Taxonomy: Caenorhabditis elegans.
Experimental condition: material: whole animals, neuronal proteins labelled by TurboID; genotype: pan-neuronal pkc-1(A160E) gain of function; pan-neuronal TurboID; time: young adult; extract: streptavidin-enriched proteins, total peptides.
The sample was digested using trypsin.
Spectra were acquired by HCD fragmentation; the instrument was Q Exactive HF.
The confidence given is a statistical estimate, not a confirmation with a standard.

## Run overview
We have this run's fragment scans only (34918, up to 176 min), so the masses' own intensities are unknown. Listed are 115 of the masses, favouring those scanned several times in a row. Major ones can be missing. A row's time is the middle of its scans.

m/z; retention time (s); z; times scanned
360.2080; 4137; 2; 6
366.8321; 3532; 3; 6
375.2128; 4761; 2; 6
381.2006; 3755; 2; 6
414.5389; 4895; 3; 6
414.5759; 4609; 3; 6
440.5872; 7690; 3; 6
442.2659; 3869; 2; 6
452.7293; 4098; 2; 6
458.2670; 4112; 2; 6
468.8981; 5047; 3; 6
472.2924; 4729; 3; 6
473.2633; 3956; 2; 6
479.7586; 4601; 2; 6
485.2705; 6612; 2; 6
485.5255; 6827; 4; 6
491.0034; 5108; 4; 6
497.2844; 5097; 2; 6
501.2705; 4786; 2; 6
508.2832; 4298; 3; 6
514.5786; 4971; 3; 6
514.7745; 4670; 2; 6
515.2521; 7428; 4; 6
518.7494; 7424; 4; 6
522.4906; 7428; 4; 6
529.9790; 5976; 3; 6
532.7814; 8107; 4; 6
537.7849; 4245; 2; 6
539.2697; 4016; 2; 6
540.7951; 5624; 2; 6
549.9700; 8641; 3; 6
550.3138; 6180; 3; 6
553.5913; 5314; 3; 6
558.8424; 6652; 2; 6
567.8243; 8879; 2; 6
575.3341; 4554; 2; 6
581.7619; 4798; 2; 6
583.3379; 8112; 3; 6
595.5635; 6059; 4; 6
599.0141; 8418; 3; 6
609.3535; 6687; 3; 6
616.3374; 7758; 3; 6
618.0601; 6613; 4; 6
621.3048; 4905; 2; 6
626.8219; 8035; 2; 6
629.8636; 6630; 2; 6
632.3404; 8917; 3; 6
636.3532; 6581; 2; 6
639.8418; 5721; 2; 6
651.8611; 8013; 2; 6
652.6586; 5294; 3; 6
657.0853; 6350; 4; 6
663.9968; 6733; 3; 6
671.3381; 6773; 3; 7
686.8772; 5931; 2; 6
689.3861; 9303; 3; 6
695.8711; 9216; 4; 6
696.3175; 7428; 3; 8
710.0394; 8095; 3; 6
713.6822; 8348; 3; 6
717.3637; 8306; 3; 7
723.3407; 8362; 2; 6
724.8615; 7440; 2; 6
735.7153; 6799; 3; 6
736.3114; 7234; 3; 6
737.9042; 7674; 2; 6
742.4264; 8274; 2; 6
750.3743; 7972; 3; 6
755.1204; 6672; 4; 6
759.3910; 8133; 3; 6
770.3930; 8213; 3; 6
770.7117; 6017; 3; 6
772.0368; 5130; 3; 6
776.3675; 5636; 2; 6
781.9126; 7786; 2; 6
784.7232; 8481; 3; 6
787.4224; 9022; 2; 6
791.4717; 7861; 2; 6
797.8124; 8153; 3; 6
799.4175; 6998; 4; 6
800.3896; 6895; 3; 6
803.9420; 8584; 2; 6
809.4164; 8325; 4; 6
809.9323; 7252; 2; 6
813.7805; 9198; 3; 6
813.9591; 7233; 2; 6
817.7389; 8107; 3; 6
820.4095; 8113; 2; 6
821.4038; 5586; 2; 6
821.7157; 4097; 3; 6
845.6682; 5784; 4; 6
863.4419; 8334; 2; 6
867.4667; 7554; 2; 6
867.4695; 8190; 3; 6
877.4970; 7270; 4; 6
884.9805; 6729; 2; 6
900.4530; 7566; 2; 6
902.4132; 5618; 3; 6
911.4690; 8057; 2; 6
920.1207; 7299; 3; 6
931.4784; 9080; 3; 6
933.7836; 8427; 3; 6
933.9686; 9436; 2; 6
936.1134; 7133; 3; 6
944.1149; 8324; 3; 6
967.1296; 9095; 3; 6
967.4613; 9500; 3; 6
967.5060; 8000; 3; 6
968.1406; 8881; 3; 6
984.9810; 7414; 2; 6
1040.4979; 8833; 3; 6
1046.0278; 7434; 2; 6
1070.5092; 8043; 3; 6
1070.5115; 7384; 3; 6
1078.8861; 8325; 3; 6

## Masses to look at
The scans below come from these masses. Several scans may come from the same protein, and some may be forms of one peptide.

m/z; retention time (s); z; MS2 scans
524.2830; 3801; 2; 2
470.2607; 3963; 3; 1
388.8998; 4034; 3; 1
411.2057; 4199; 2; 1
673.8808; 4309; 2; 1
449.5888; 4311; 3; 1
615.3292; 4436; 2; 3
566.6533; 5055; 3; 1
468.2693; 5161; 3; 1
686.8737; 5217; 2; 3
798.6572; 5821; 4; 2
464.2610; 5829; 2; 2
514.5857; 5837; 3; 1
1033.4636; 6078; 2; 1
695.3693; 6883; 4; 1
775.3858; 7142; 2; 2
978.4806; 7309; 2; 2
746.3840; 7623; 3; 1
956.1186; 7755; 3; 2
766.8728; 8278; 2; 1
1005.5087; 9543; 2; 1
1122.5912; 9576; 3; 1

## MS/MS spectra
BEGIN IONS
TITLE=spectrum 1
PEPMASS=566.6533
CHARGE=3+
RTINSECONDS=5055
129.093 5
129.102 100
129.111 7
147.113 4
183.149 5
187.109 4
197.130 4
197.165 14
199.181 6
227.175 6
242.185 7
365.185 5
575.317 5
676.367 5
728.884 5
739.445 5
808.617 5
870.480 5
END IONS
Fragment ions:
147.113: y1 +K
365.185: y2 +W(+31.99)
575.317: y4 +PI
676.367: y5 +T
728.884: y12 2+
242.185: b2 +KI
129.102: y1-H2O
Call: KIPTEKEPVTPIW(+31.99)K
Probability correct: 40%
Source protein: Large ribosomal subunit protein eL20 (rpl-18A, O44480), if the peptide is right

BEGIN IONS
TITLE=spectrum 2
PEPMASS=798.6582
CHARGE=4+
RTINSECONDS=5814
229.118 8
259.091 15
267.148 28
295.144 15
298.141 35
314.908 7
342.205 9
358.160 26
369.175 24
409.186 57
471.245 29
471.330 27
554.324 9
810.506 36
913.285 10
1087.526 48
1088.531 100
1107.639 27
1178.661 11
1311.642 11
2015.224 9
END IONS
Fragment ions:
471.330: y4
810.506: y7 +PLE
1107.639: y10 +PAE
554.324: y10 2+
1178.661: y11 +A
1311.642: y25 2+
342.205: b3 +IVE
471.245: b4 +E
298.141: PAE internal
358.160: VEE internal
369.175: PAEA internal
Call: IVEEVPAEAMEVDGDAKTEAPAEPLEPVKK
Probability correct: 60%
Source protein: Heat shock protein 110 (hsp-110, Q05036), if the peptide is right

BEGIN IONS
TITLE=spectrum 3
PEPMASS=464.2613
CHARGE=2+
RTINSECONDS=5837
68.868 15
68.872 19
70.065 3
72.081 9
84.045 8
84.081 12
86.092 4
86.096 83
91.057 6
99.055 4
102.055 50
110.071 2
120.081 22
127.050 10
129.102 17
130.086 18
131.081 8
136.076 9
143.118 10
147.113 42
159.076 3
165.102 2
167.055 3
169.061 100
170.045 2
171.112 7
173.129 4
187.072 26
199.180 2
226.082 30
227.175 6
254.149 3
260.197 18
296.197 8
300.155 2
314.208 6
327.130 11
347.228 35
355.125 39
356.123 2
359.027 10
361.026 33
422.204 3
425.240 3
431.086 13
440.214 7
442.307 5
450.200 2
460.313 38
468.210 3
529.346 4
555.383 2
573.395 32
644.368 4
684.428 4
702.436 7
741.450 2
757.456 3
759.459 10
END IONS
Fragment ions:
147.113: y1 +K
260.197: y2 +I
347.228: y3 +S
460.313: y4 +L
573.395: y5 +I
702.436: y6 +E
759.459: y7 +G
169.061: b2 +AN(-17.03)
226.082: b3 +G
355.125: b4 +E
468.210: b5 +I
129.102: y1-H2O
130.086: y1-NH3
442.307: y4-H2O
555.383: y5-H2O
684.428: y6-H2O
741.450: y7-H2O
450.200: b5-H2O
327.130: a4
440.214: a5
159.076: GE-CO internal
187.072: GE internal
199.180: IL-CO internal
227.175: IL internal
296.197: ILS-H2O internal
300.155: GEI internal
314.208: ILS internal
84.045: immonium E-H2O
84.081: immonium K-NH3
86.096: immonium L/I
102.055: immonium E
Call: AN(-17.03)GEILSIK
Probability correct: 75%
Source protein: Large ribosomal subunit protein eL20 (rpl-18A, O44480), if the peptide is right

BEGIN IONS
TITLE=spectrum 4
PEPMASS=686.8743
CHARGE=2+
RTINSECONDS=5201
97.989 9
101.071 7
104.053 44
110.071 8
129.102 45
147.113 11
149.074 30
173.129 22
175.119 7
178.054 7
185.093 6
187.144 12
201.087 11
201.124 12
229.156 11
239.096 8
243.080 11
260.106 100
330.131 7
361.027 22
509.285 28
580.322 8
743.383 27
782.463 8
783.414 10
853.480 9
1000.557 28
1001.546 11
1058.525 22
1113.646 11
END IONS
Fragment ions:
147.113: y1 +K
782.463: y7
853.480: y8 +A
1000.557: y9 +F
1113.646: y10 +I
260.106: b2 +MQ
129.102: y1-H2O
201.124: y2-NH3
243.080: b2-NH3
101.071: immonium Q
104.053: immonium M
110.071: immonium H
Call: MQIFATNHVIAK
Probability correct: 90%
Source protein: Large ribosomal subunit protein eL20 (rpl-18A, O44480)

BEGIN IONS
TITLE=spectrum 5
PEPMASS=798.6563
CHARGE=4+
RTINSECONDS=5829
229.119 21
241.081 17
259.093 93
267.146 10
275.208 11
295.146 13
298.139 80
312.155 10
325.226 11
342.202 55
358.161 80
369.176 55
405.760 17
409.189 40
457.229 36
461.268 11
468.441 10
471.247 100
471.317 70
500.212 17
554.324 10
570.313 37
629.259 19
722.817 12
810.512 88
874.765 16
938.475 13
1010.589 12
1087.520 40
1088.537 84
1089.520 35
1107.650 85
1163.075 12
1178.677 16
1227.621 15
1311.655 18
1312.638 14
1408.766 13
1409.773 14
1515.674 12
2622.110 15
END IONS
Fragment ions:
275.208: y2 +KK
810.512: y7
405.760: y7 2+
1010.589: y9 +AE
1107.650: y10 +P
554.324: y10 2+
1178.677: y11 +A
1408.766: y13 +TE
1163.075: y22 2+
1227.621: y23 2+ +E
1311.655: y25 2+ +PA
874.765: y25 3+
342.202: b3 +IVE
471.247: b4 +E
570.313: b5 +V
938.475: b9
461.268: y8-H2O 2+
298.139: PAE internal
325.226: PVK internal
358.161: VEE internal
369.176: PAEA internal
457.229: VEEV internal
629.259: PAEAME internal
1409.773: y13 iso1
Call: IVEEVPAEAMEVDGDAKTEAPAEPLEPVKK
Probability correct: 90%
Source protein: Heat shock protein 110 (hsp-110, Q05036)

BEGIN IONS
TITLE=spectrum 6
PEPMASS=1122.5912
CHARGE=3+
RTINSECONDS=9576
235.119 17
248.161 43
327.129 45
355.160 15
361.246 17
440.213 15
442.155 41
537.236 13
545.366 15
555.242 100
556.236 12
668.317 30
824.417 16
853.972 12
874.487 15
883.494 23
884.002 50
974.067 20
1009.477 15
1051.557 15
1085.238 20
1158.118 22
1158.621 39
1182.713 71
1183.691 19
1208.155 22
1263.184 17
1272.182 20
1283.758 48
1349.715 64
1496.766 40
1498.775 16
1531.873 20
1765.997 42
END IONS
Fragment ions:
248.161: y2 +TK
361.246: y3 +L
545.366: y5 +AL
1182.713: y11
1283.758: y12 +T
1531.873: y14 +TF
1765.997: y16 +PH
883.494: y16 2+
1158.118: y21 2+
1349.715: y25 2+
440.213: b4
555.242: b5 +D
668.317: b6 +I
824.417: b8 +GV
1051.557: b10 +QV
874.487: y16-H2O 2+
1263.184: y23-NH3 2+
537.236: b5-H2O
235.119: PH internal
327.129: PND internal
355.160: PEQ internal
442.155: PNDD internal
1158.621: y21 2+ iso1
Call: LPNDDIGVQVSYLGEPHTFTPEQVLAALLTK
Probability correct: 90%
Source protein: Heat shock protein 110 (hsp-110, Q05036)

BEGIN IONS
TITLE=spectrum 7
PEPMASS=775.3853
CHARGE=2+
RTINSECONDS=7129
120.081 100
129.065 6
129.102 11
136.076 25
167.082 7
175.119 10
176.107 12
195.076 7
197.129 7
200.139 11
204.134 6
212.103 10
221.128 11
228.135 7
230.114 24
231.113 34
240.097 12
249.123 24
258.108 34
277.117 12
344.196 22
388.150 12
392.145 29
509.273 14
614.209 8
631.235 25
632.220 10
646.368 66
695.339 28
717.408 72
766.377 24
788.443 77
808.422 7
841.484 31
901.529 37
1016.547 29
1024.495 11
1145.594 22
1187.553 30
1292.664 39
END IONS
Fragment ions:
175.119: y1 +R
646.368: y5
717.408: y6 +A
788.443: y7 +A
901.529: y8 +L
1016.547: y9 +D
1145.594: y10 +E
1292.664: y11 +F
258.108: b2 +QE
240.097: b2-H2O
388.150: b3-NH3
631.235: b5-H2O
632.220: b5-NH3
230.114: a2
766.377: precursor-H2O 2+
249.123: EF-CO internal
277.117: EF internal
392.145: FED internal
120.081: immonium F
Call: QEFEDLAAPIFNR
Probability correct: 99%
Source protein: Heat shock protein 110 (hsp-110, Q05036)

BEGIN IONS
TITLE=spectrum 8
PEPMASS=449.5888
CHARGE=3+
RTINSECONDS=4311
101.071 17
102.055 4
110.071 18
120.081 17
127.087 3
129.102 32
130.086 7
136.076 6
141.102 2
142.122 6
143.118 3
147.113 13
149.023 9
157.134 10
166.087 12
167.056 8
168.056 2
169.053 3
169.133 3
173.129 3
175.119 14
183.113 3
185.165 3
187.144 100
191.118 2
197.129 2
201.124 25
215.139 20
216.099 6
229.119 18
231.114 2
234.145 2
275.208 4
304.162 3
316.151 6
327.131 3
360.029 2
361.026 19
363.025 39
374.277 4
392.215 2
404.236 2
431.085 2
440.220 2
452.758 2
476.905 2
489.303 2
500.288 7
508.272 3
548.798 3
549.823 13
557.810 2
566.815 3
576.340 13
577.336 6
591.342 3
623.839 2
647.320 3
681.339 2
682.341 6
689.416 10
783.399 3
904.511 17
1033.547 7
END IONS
Fragment ions:
147.113: y1 +K
275.208: y2 +K
374.277: y3 +V
489.303: y4 +D
576.340: y5 +S
689.416: y6 +L
904.511: y8 +SQ
452.758: y8 2+
1033.547: y9 +E
566.815: y10 2+ +V
215.139: b2 +TI
129.102: y1-H2O
130.086: y1-NH3
508.272: y9-H2O 2+
557.810: y10-H2O 2+
197.129: b2-H2O
187.144: a2
316.151: VES internal
101.071: immonium Q
102.055: immonium E
Call: TIVESQLSDVKK
Probability correct: 99%
Source protein: Heat shock protein 110 (hsp-110, Q05036)

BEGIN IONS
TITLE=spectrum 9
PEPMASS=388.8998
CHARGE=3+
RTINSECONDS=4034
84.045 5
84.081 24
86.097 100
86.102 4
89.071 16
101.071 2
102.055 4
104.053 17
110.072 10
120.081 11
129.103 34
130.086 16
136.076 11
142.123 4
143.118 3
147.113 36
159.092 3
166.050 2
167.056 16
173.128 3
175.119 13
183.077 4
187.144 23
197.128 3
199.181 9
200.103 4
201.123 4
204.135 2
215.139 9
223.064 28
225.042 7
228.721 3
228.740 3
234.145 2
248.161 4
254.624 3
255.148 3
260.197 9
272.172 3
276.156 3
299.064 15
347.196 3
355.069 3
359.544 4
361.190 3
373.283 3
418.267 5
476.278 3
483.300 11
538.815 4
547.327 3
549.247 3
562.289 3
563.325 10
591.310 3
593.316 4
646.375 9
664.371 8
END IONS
Fragment ions:
147.113: y1 +K
260.197: y2 +L
373.283: y3 +I
187.144: y3 2+
483.300: y8 2+
547.327: y9 2+ +Q
200.103: b2 +AQ
129.103: y1-H2O
130.086: y1-NH3
538.815: y9-NH3 2+
183.077: b2-NH3
84.045: immonium Q-NH3
84.081: immonium K-NH3
86.097: immonium L/I
101.071: immonium Q
110.072: immonium H
Call: AQADRIHILK
Probability correct: 99%
Source protein: Large ribosomal subunit protein eL20 (rpl-18A, O44480)

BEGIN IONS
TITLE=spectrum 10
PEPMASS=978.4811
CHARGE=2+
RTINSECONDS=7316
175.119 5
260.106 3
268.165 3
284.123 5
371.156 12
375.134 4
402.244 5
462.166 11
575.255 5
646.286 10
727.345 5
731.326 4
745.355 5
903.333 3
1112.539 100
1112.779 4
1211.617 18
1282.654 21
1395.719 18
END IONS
Fragment ions:
175.119: y1 +R
402.244: y3 +VQ
1112.539: y9
1211.617: y10 +V
1282.654: y11 +A
1395.719: y12 +L
462.166: b4
745.355: b7 +VLA
284.123: b3-H2O
727.345: b7-H2O
260.106: C(+57.02)V internal
268.165: AVP internal
375.134: DC(+57.02)V internal
Call: VSDC(+57.02)VLAVPSYFTDVQR
Probability correct: 90%
Source protein: Heat shock protein 110 (hsp-110, Q05036)

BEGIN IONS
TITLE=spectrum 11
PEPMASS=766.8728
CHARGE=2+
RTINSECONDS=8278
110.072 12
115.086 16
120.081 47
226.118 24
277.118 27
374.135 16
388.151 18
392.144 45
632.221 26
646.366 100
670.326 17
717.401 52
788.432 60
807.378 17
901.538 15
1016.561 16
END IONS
Relative to scan 7, the neutral mass is about 17.03 Da lighter. Shared peaks include scan 7's y5, y6, y7, y8 and y9.
Fragment ions:
646.366: y5
717.401: y6 +A
788.432: y7 +A
901.538: y8 +L
1016.561: y9 +D
388.151: b3 +(-17.03)-QEF
632.221: b5 +ED
277.118: EF internal
374.135: FED-H2O internal
392.144: FED internal
120.081: immonium F
Call: (-17.03)-QEFEDLAAPIFNR
Probability correct: 99%
Source protein: Heat shock protein 110 (hsp-110, Q05036)

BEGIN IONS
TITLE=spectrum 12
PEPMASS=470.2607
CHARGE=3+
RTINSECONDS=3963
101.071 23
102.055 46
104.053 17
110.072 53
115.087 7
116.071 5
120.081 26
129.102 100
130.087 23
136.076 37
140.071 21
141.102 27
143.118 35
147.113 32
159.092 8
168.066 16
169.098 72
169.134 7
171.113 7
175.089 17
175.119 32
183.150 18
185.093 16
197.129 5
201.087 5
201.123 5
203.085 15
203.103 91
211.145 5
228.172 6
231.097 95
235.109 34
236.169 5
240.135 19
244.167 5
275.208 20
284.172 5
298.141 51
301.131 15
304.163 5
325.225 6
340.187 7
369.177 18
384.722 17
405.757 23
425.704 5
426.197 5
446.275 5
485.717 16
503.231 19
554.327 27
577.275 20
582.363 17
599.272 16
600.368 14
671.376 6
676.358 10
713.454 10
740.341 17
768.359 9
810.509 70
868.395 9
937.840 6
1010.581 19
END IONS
Compared with scan 5, the neutral mass is about 1782.84 Da lighter. The peaks in common include that scan's y2, y7, y7 2+, y9 and y10 2+.
Fragment ions:
147.113: y1 +K
275.208: y2 +K
236.169: y4 2+ +PV
600.368: y5 +E
713.454: y6 +L
810.509: y7 +P
405.757: y7 2+
1010.581: y9 +AE
554.327: y10 2+ +P
231.097: b2 +TE
599.272: b6
129.102: y1-H2O
130.087: y1-NH3
582.363: y5-H2O
203.103: a2
240.135: APA internal
298.141: EAP internal
325.225: PVK internal
340.187: EPL internal
369.177: EAPA internal
102.055: immonium E
Call: TEAPAEPLEPVKK
Probability correct: 99%
Source protein: Heat shock protein 110 (hsp-110, Q05036)

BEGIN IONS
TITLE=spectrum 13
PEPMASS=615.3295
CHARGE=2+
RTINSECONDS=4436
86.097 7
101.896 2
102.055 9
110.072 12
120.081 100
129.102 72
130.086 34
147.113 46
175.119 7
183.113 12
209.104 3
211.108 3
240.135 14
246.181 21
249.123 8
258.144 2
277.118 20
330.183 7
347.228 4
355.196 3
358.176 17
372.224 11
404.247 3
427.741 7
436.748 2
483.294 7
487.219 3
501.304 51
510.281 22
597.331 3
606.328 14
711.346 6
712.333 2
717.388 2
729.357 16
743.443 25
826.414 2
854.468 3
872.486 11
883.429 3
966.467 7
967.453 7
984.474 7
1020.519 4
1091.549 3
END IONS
Fragment ions:
147.113: y1 +K
246.181: y2 +V
347.228: y3 +T
404.247: y4 +G
501.304: y5 +P
743.443: y7 +KN
372.224: y7 2+
872.486: y8 +E
436.748: y8 2+
510.281: y9 2+ +F
211.108: b2 +(-17.03)-QV
358.176: b3 +F
487.219: b4 +E
729.357: b6 +KN
826.414: b7 +P
883.429: b8 +G
984.474: b9 +T
129.102: y1-H2O
130.086: y1-NH3
483.294: y5-H2O
597.331: y6-H2O
854.468: y8-H2O
427.741: y8-H2O 2+
711.346: b6-H2O
712.333: b6-NH3
966.467: b9-H2O
967.453: b9-NH3
183.113: a2
330.183: a3
606.328: precursor-H2O 2+
240.135: EK-H2O internal
249.123: FE-CO internal
258.144: EK internal
277.118: FE internal
355.196: PGTV internal
102.055: immonium E
120.081: immonium F
Call: (-17.03)-QVFEKNPGTVK
Probability correct: 99%
Source protein: Large ribosomal subunit protein eL20 (rpl-18A, O44480)

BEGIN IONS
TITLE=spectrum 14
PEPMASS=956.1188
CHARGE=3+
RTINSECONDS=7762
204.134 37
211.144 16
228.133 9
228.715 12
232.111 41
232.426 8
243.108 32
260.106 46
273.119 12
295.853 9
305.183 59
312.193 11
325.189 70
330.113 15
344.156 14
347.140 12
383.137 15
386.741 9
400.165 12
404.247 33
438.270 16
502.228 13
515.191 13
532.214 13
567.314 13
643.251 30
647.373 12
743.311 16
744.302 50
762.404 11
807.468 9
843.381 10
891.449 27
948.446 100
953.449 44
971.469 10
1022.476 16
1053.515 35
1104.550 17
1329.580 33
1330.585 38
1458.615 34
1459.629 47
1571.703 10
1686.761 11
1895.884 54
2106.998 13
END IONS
Fragment ions:
204.134: y2 +GK
305.183: y3 +T
404.247: y4 +V
647.373: y6 +KD
762.404: y7 +D
891.449: y8 +E
1022.476: y9 +M
1329.580: y11 +C(+57.02)F
1458.615: y12 +E
1571.703: y13 +I
843.381: y14 2+ +N
1895.884: y16 +PL
948.446: y16 2+
1053.515: y18 2+ +PI
260.106: b2 +QM
347.140: b3 +S
532.214: b5 +AN
971.469: b9
330.113: b3-NH3
400.165: b4-H2O
515.191: b5-NH3
643.251: b6-NH3
743.311: b7-H2O
744.302: b7-NH3
953.449: b9-H2O
232.111: a2
211.144: PI internal
228.133: LN internal
243.108: NQ internal
273.119: SAN internal
312.193: TPI internal
325.189: PLN internal
344.156: NQT internal
438.270: IPLN internal
567.314: PLNIE internal
1330.585: y11 iso1
1459.629: y12 iso1
Call: QMSANQTPIPLNIEC(+57.02)FMEDKDVTGK
Probability correct: 99%
Source protein: Heat shock protein 110 (hsp-110, Q05036)

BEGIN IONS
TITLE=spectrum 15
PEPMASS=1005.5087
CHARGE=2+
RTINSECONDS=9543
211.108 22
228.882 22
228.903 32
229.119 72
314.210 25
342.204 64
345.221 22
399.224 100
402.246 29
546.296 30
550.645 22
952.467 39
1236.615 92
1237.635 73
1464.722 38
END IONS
Fragment ions:
345.221: y3 +VAR
402.246: y4 +G
952.467: y8
1236.615: y11 +GNL
1464.722: y13 +DI
229.119: b2 +(+42.01)-SV
342.204: b3 +L
399.224: b4 +G
546.296: b5 +F
211.108: b2-H2O
314.210: a3
Call: (+42.01)-SVLGFDIGNLNC(+57.02)YIGVAR
Probability correct: 90%
Source protein: Heat shock protein 110 (hsp-110, Q05036)

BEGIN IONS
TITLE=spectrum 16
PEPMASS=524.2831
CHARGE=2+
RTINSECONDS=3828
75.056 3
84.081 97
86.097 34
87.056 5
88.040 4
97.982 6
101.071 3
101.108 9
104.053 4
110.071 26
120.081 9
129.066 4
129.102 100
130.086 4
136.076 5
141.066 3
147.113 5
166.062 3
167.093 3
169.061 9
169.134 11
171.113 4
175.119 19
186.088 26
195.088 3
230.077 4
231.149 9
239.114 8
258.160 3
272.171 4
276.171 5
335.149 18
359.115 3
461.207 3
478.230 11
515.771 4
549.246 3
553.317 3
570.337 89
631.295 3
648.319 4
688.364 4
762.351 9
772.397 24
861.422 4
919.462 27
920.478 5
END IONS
Fragment ions:
175.119: y1 +R
570.337: y5
772.397: y7 +SD
919.462: y8 +F
276.171: b2 +KF
478.230: b4 +SD
258.160: b2-H2O
461.207: b4-NH3
101.108: a1
515.771: precursor-NH3 2+
84.081: immonium K-NH3
88.040: immonium D
101.071: immonium Q
120.081: immonium F
Call: KFSDPVAQR
Probability correct: 99%
Source protein: Heat shock protein 110 (hsp-110, Q05036)

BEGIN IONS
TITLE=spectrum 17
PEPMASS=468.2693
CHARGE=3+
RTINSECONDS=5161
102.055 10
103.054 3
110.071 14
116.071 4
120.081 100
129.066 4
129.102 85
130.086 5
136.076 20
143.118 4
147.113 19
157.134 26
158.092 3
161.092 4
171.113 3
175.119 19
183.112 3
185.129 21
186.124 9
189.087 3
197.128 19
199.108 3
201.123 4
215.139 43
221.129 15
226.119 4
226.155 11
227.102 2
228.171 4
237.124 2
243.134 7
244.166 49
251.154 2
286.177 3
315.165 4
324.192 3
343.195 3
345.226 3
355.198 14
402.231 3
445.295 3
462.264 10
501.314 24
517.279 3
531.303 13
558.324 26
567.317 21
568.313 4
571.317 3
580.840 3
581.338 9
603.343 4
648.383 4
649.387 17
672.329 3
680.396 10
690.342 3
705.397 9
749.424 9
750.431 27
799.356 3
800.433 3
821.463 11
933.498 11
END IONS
Fragment ions:
147.113: y1 +K
244.166: y2 +P
251.154: y4 2+ +KE
558.324: y5 +G
705.397: y6 +F
933.498: y8 +DL
531.303: y9 2+ +K
580.840: y10 2+ +V
243.134: b2 +EI
129.102: y1-H2O
130.086: y1-NH3
226.155: y2-H2O
355.198: y3-H2O
324.192: b3-H2O
567.317: b5-H2O
680.396: b6-H2O
571.317: b10-H2O 2+
102.055: a1
215.139: a2
462.264: precursor-H2O 3+
186.124: GK internal
199.108: EP-CO internal
227.102: EP internal
228.171: VK internal
315.165: GKE internal
343.195: VKD internal
120.081: immonium F
Call: EIVKDLFGKEPK
Probability correct: 99%
Source protein: Heat shock protein 110 (hsp-110, Q05036)

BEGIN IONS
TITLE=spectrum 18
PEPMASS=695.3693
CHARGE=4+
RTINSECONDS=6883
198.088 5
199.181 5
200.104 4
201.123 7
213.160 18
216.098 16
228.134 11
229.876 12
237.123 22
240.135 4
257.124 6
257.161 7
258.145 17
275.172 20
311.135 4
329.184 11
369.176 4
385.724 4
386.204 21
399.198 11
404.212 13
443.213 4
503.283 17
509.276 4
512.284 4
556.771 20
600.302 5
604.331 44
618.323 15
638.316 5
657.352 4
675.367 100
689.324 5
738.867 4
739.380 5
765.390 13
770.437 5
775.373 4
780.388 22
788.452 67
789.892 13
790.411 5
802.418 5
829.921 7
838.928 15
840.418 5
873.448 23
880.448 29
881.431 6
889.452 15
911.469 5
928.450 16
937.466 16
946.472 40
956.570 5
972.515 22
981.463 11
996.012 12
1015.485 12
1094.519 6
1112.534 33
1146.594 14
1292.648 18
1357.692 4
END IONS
Fragment ions:
275.172: y2 +QK
404.212: y3 +E
503.283: y4 +V
604.331: y5 +T
675.367: y6 +A
788.452: y7 +L
213.160: b2 +VL
443.213: b4 +DD
1292.648: b11
738.867: b13 2+ +PS
838.928: b15 2+ +TV
889.452: b16 2+ +T
946.472: b17 2+ +N
996.012: b18 2+ +V
257.161: y2-H2O
258.145: y2-NH3
386.204: y3-H2O
657.352: y6-H2O
329.184: y6-H2O 2+
770.437: y7-H2O
385.724: y7-H2O 2+
638.316: b11-NH3 2+
780.388: b14-H2O 2+
829.921: b15-H2O 2+
880.448: b16-H2O 2+
937.466: b17-H2O 2+
198.088: TN-H2O internal
201.123: TV internal
216.098: TN internal
600.302: PSTVTN internal
Call: VLDDVDKQLHEPSTVTNVLATVEQK
Probability correct: 99%
Source protein: Receptor expression-enhancing protein (yop-1, Q9N4G8)

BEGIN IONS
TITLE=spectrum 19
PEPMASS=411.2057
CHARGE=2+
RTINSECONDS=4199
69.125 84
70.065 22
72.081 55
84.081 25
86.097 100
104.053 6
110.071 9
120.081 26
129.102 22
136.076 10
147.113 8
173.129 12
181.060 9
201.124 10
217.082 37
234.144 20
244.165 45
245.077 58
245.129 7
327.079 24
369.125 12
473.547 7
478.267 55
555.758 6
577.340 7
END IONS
Fragment ions:
147.113: y1 +K
234.144: y2 +S
478.267: y4 +PF
577.340: y5 +V
245.077: b2 +DE
129.102: y1-H2O
217.082: a2
245.129: PF internal
70.065: immonium P
72.081: immonium V
84.081: immonium K-NH3
120.081: immonium F
Call: DEVPFSK
Probability correct: 98%
Source protein: Heat shock protein 110 (hsp-110, Q05036)

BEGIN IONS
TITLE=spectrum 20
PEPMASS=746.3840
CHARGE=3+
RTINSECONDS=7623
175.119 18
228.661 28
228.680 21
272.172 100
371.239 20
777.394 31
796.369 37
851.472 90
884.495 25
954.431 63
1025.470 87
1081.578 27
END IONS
Fragment ions:
175.119: y1 +R
272.172: y2 +P
796.369: y6
954.431: y8 +SA
1025.470: y9 +A
851.472: b8
1081.578: b10-H2O
Call: VRVNPDGIFTIASATMYEPR
Probability correct: 90%
Source protein: Heat shock protein 110 (hsp-110, Q05036)

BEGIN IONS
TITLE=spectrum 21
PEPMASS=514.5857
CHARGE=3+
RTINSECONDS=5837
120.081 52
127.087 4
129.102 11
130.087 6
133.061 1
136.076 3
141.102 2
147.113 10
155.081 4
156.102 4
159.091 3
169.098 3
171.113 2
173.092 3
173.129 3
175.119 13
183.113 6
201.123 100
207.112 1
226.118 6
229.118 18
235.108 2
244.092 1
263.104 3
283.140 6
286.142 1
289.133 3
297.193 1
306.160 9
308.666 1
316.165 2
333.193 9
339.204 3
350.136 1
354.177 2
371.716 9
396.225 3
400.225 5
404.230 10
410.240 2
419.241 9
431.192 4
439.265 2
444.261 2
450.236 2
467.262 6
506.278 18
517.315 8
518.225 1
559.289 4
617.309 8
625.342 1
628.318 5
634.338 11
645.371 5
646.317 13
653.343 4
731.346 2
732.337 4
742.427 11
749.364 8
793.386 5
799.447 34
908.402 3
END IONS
Fragment ions:
175.119: y1 +R
306.160: y2 +M
419.241: y3 +I
506.278: y4 +S
634.338: y5 +Q
749.364: y6 +D
297.193: b3 +KPA
444.261: b4 +F
559.289: b5 +D
646.317: b6 +S
793.386: b7 +F
289.133: y2-NH3
617.309: y5-NH3
308.666: y5-H2O 2+
731.346: y6-H2O
732.337: y6-NH3
628.318: b6-H2O
316.165: PAF internal
350.136: FDS internal
431.192: PAFD internal
518.225: PAFDS internal
120.081: immonium F
Call: KPAFDSFDQSIMR
Probability correct: 99%
Source protein: Heat shock protein 110 (hsp-110, Q05036)

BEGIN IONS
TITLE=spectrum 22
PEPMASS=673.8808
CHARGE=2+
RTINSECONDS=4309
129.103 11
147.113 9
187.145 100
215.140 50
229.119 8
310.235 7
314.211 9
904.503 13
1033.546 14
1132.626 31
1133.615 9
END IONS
Same neutral mass as scan 8, in a different charge state and at about the same time. The peaks in common include that scan's b2, y1, y8 and y9.
Fragment ions:
147.113: y1 +K
904.503: y8
1033.546: y9 +E
1132.626: y10 +V
215.140: b2 +TI
314.211: b3 +V
129.103: y1-H2O
187.145: a2
229.119: VE internal
Call: TIVESQLSDVKK
Probability correct: 90%
Source protein: Heat shock protein 110 (hsp-110, Q05036)

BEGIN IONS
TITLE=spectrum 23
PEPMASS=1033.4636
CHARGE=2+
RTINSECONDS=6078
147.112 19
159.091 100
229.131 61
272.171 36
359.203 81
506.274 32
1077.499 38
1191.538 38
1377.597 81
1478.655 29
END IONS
Fragment ions:
272.171: y2 +PR
359.203: y3 +S
506.274: y4 +F
1077.499: y10
1191.538: y11 +N
1377.597: y13 +GE
1478.655: y14 +T
159.091: immonium W
Call: LSWNSTGENGGENDVFSPR
Probability correct: 90%
Source protein: Heat shock protein 110 (hsp-110, Q05036)

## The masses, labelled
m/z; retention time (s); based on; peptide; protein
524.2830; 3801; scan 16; KFSDPVAQR; hsp-110
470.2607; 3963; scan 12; TEAPAEPLEPVKK; hsp-110
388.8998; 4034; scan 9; AQADRIHILK; rpl-18A
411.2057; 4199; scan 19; DEVPFSK; hsp-110
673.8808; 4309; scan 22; TIVESQLSDVKK; hsp-110
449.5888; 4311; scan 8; TIVESQLSDVKK; hsp-110
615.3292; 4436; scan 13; (-17.03)-QVFEKNPGTVK; rpl-18A
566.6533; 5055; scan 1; KIPTEKEPVTPIW(+31.99)K (only a guess); rpl-18A, if the peptide is right
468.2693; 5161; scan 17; EIVKDLFGKEPK; hsp-110
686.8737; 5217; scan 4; MQIFATNHVIAK; rpl-18A
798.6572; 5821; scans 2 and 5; IVEEVPAEAMEVDGDAKTEAPAEPLEPVKK; hsp-110
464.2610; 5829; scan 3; AN(-17.03)GEILSIK (uncertain); rpl-18A, if the peptide is right
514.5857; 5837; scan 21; KPAFDSFDQSIMR; hsp-110
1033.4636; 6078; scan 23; LSWNSTGENGGENDVFSPR; hsp-110
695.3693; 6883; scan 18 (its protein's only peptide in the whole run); VLDDVDKQLHEPSTVTNVLATVEQK; yop-1 (rests on one peptide)
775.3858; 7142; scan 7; QEFEDLAAPIFNR; hsp-110
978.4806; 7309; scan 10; VSDC(+57.02)VLAVPSYFTDVQR; hsp-110
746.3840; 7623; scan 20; VRVNPDGIFTIASATMYEPR; hsp-110
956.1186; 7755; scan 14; QMSANQTPIPLNIEC(+57.02)FMEDKDVTGK; hsp-110
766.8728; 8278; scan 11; (-17.03)-QEFEDLAAPIFNR; hsp-110
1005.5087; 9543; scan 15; (+42.01)-SVLGFDIGNLNC(+57.02)YIGVAR; hsp-110
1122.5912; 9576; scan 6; LPNDDIGVQVSYLGEPHTFTPEQVLAALLTK; hsp-110

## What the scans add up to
- Scans 4, 9 and 13: 3 peptides of Large ribosomal subunit protein eL20 (rpl-18A, O44480). These scans cover residues 33-44, 69-79 and 122-131 of its 180 residues. Scans 1 and 3 may belong here too.
- Scans 5, 6, 7, 8, 10, 11, 12, 14, 15, 16, 17, 19, 20, 21, 22 and 23: 14 peptides of Heat shock protein 110 (hsp-110, Q05036). These scans cover residues 2-19, 74-82, 94-124, 127-155, 278-302, 306-318, 355-366, 407-432, 484-533 and 655-667 of its 776 residues. Scan 2 may belong here too.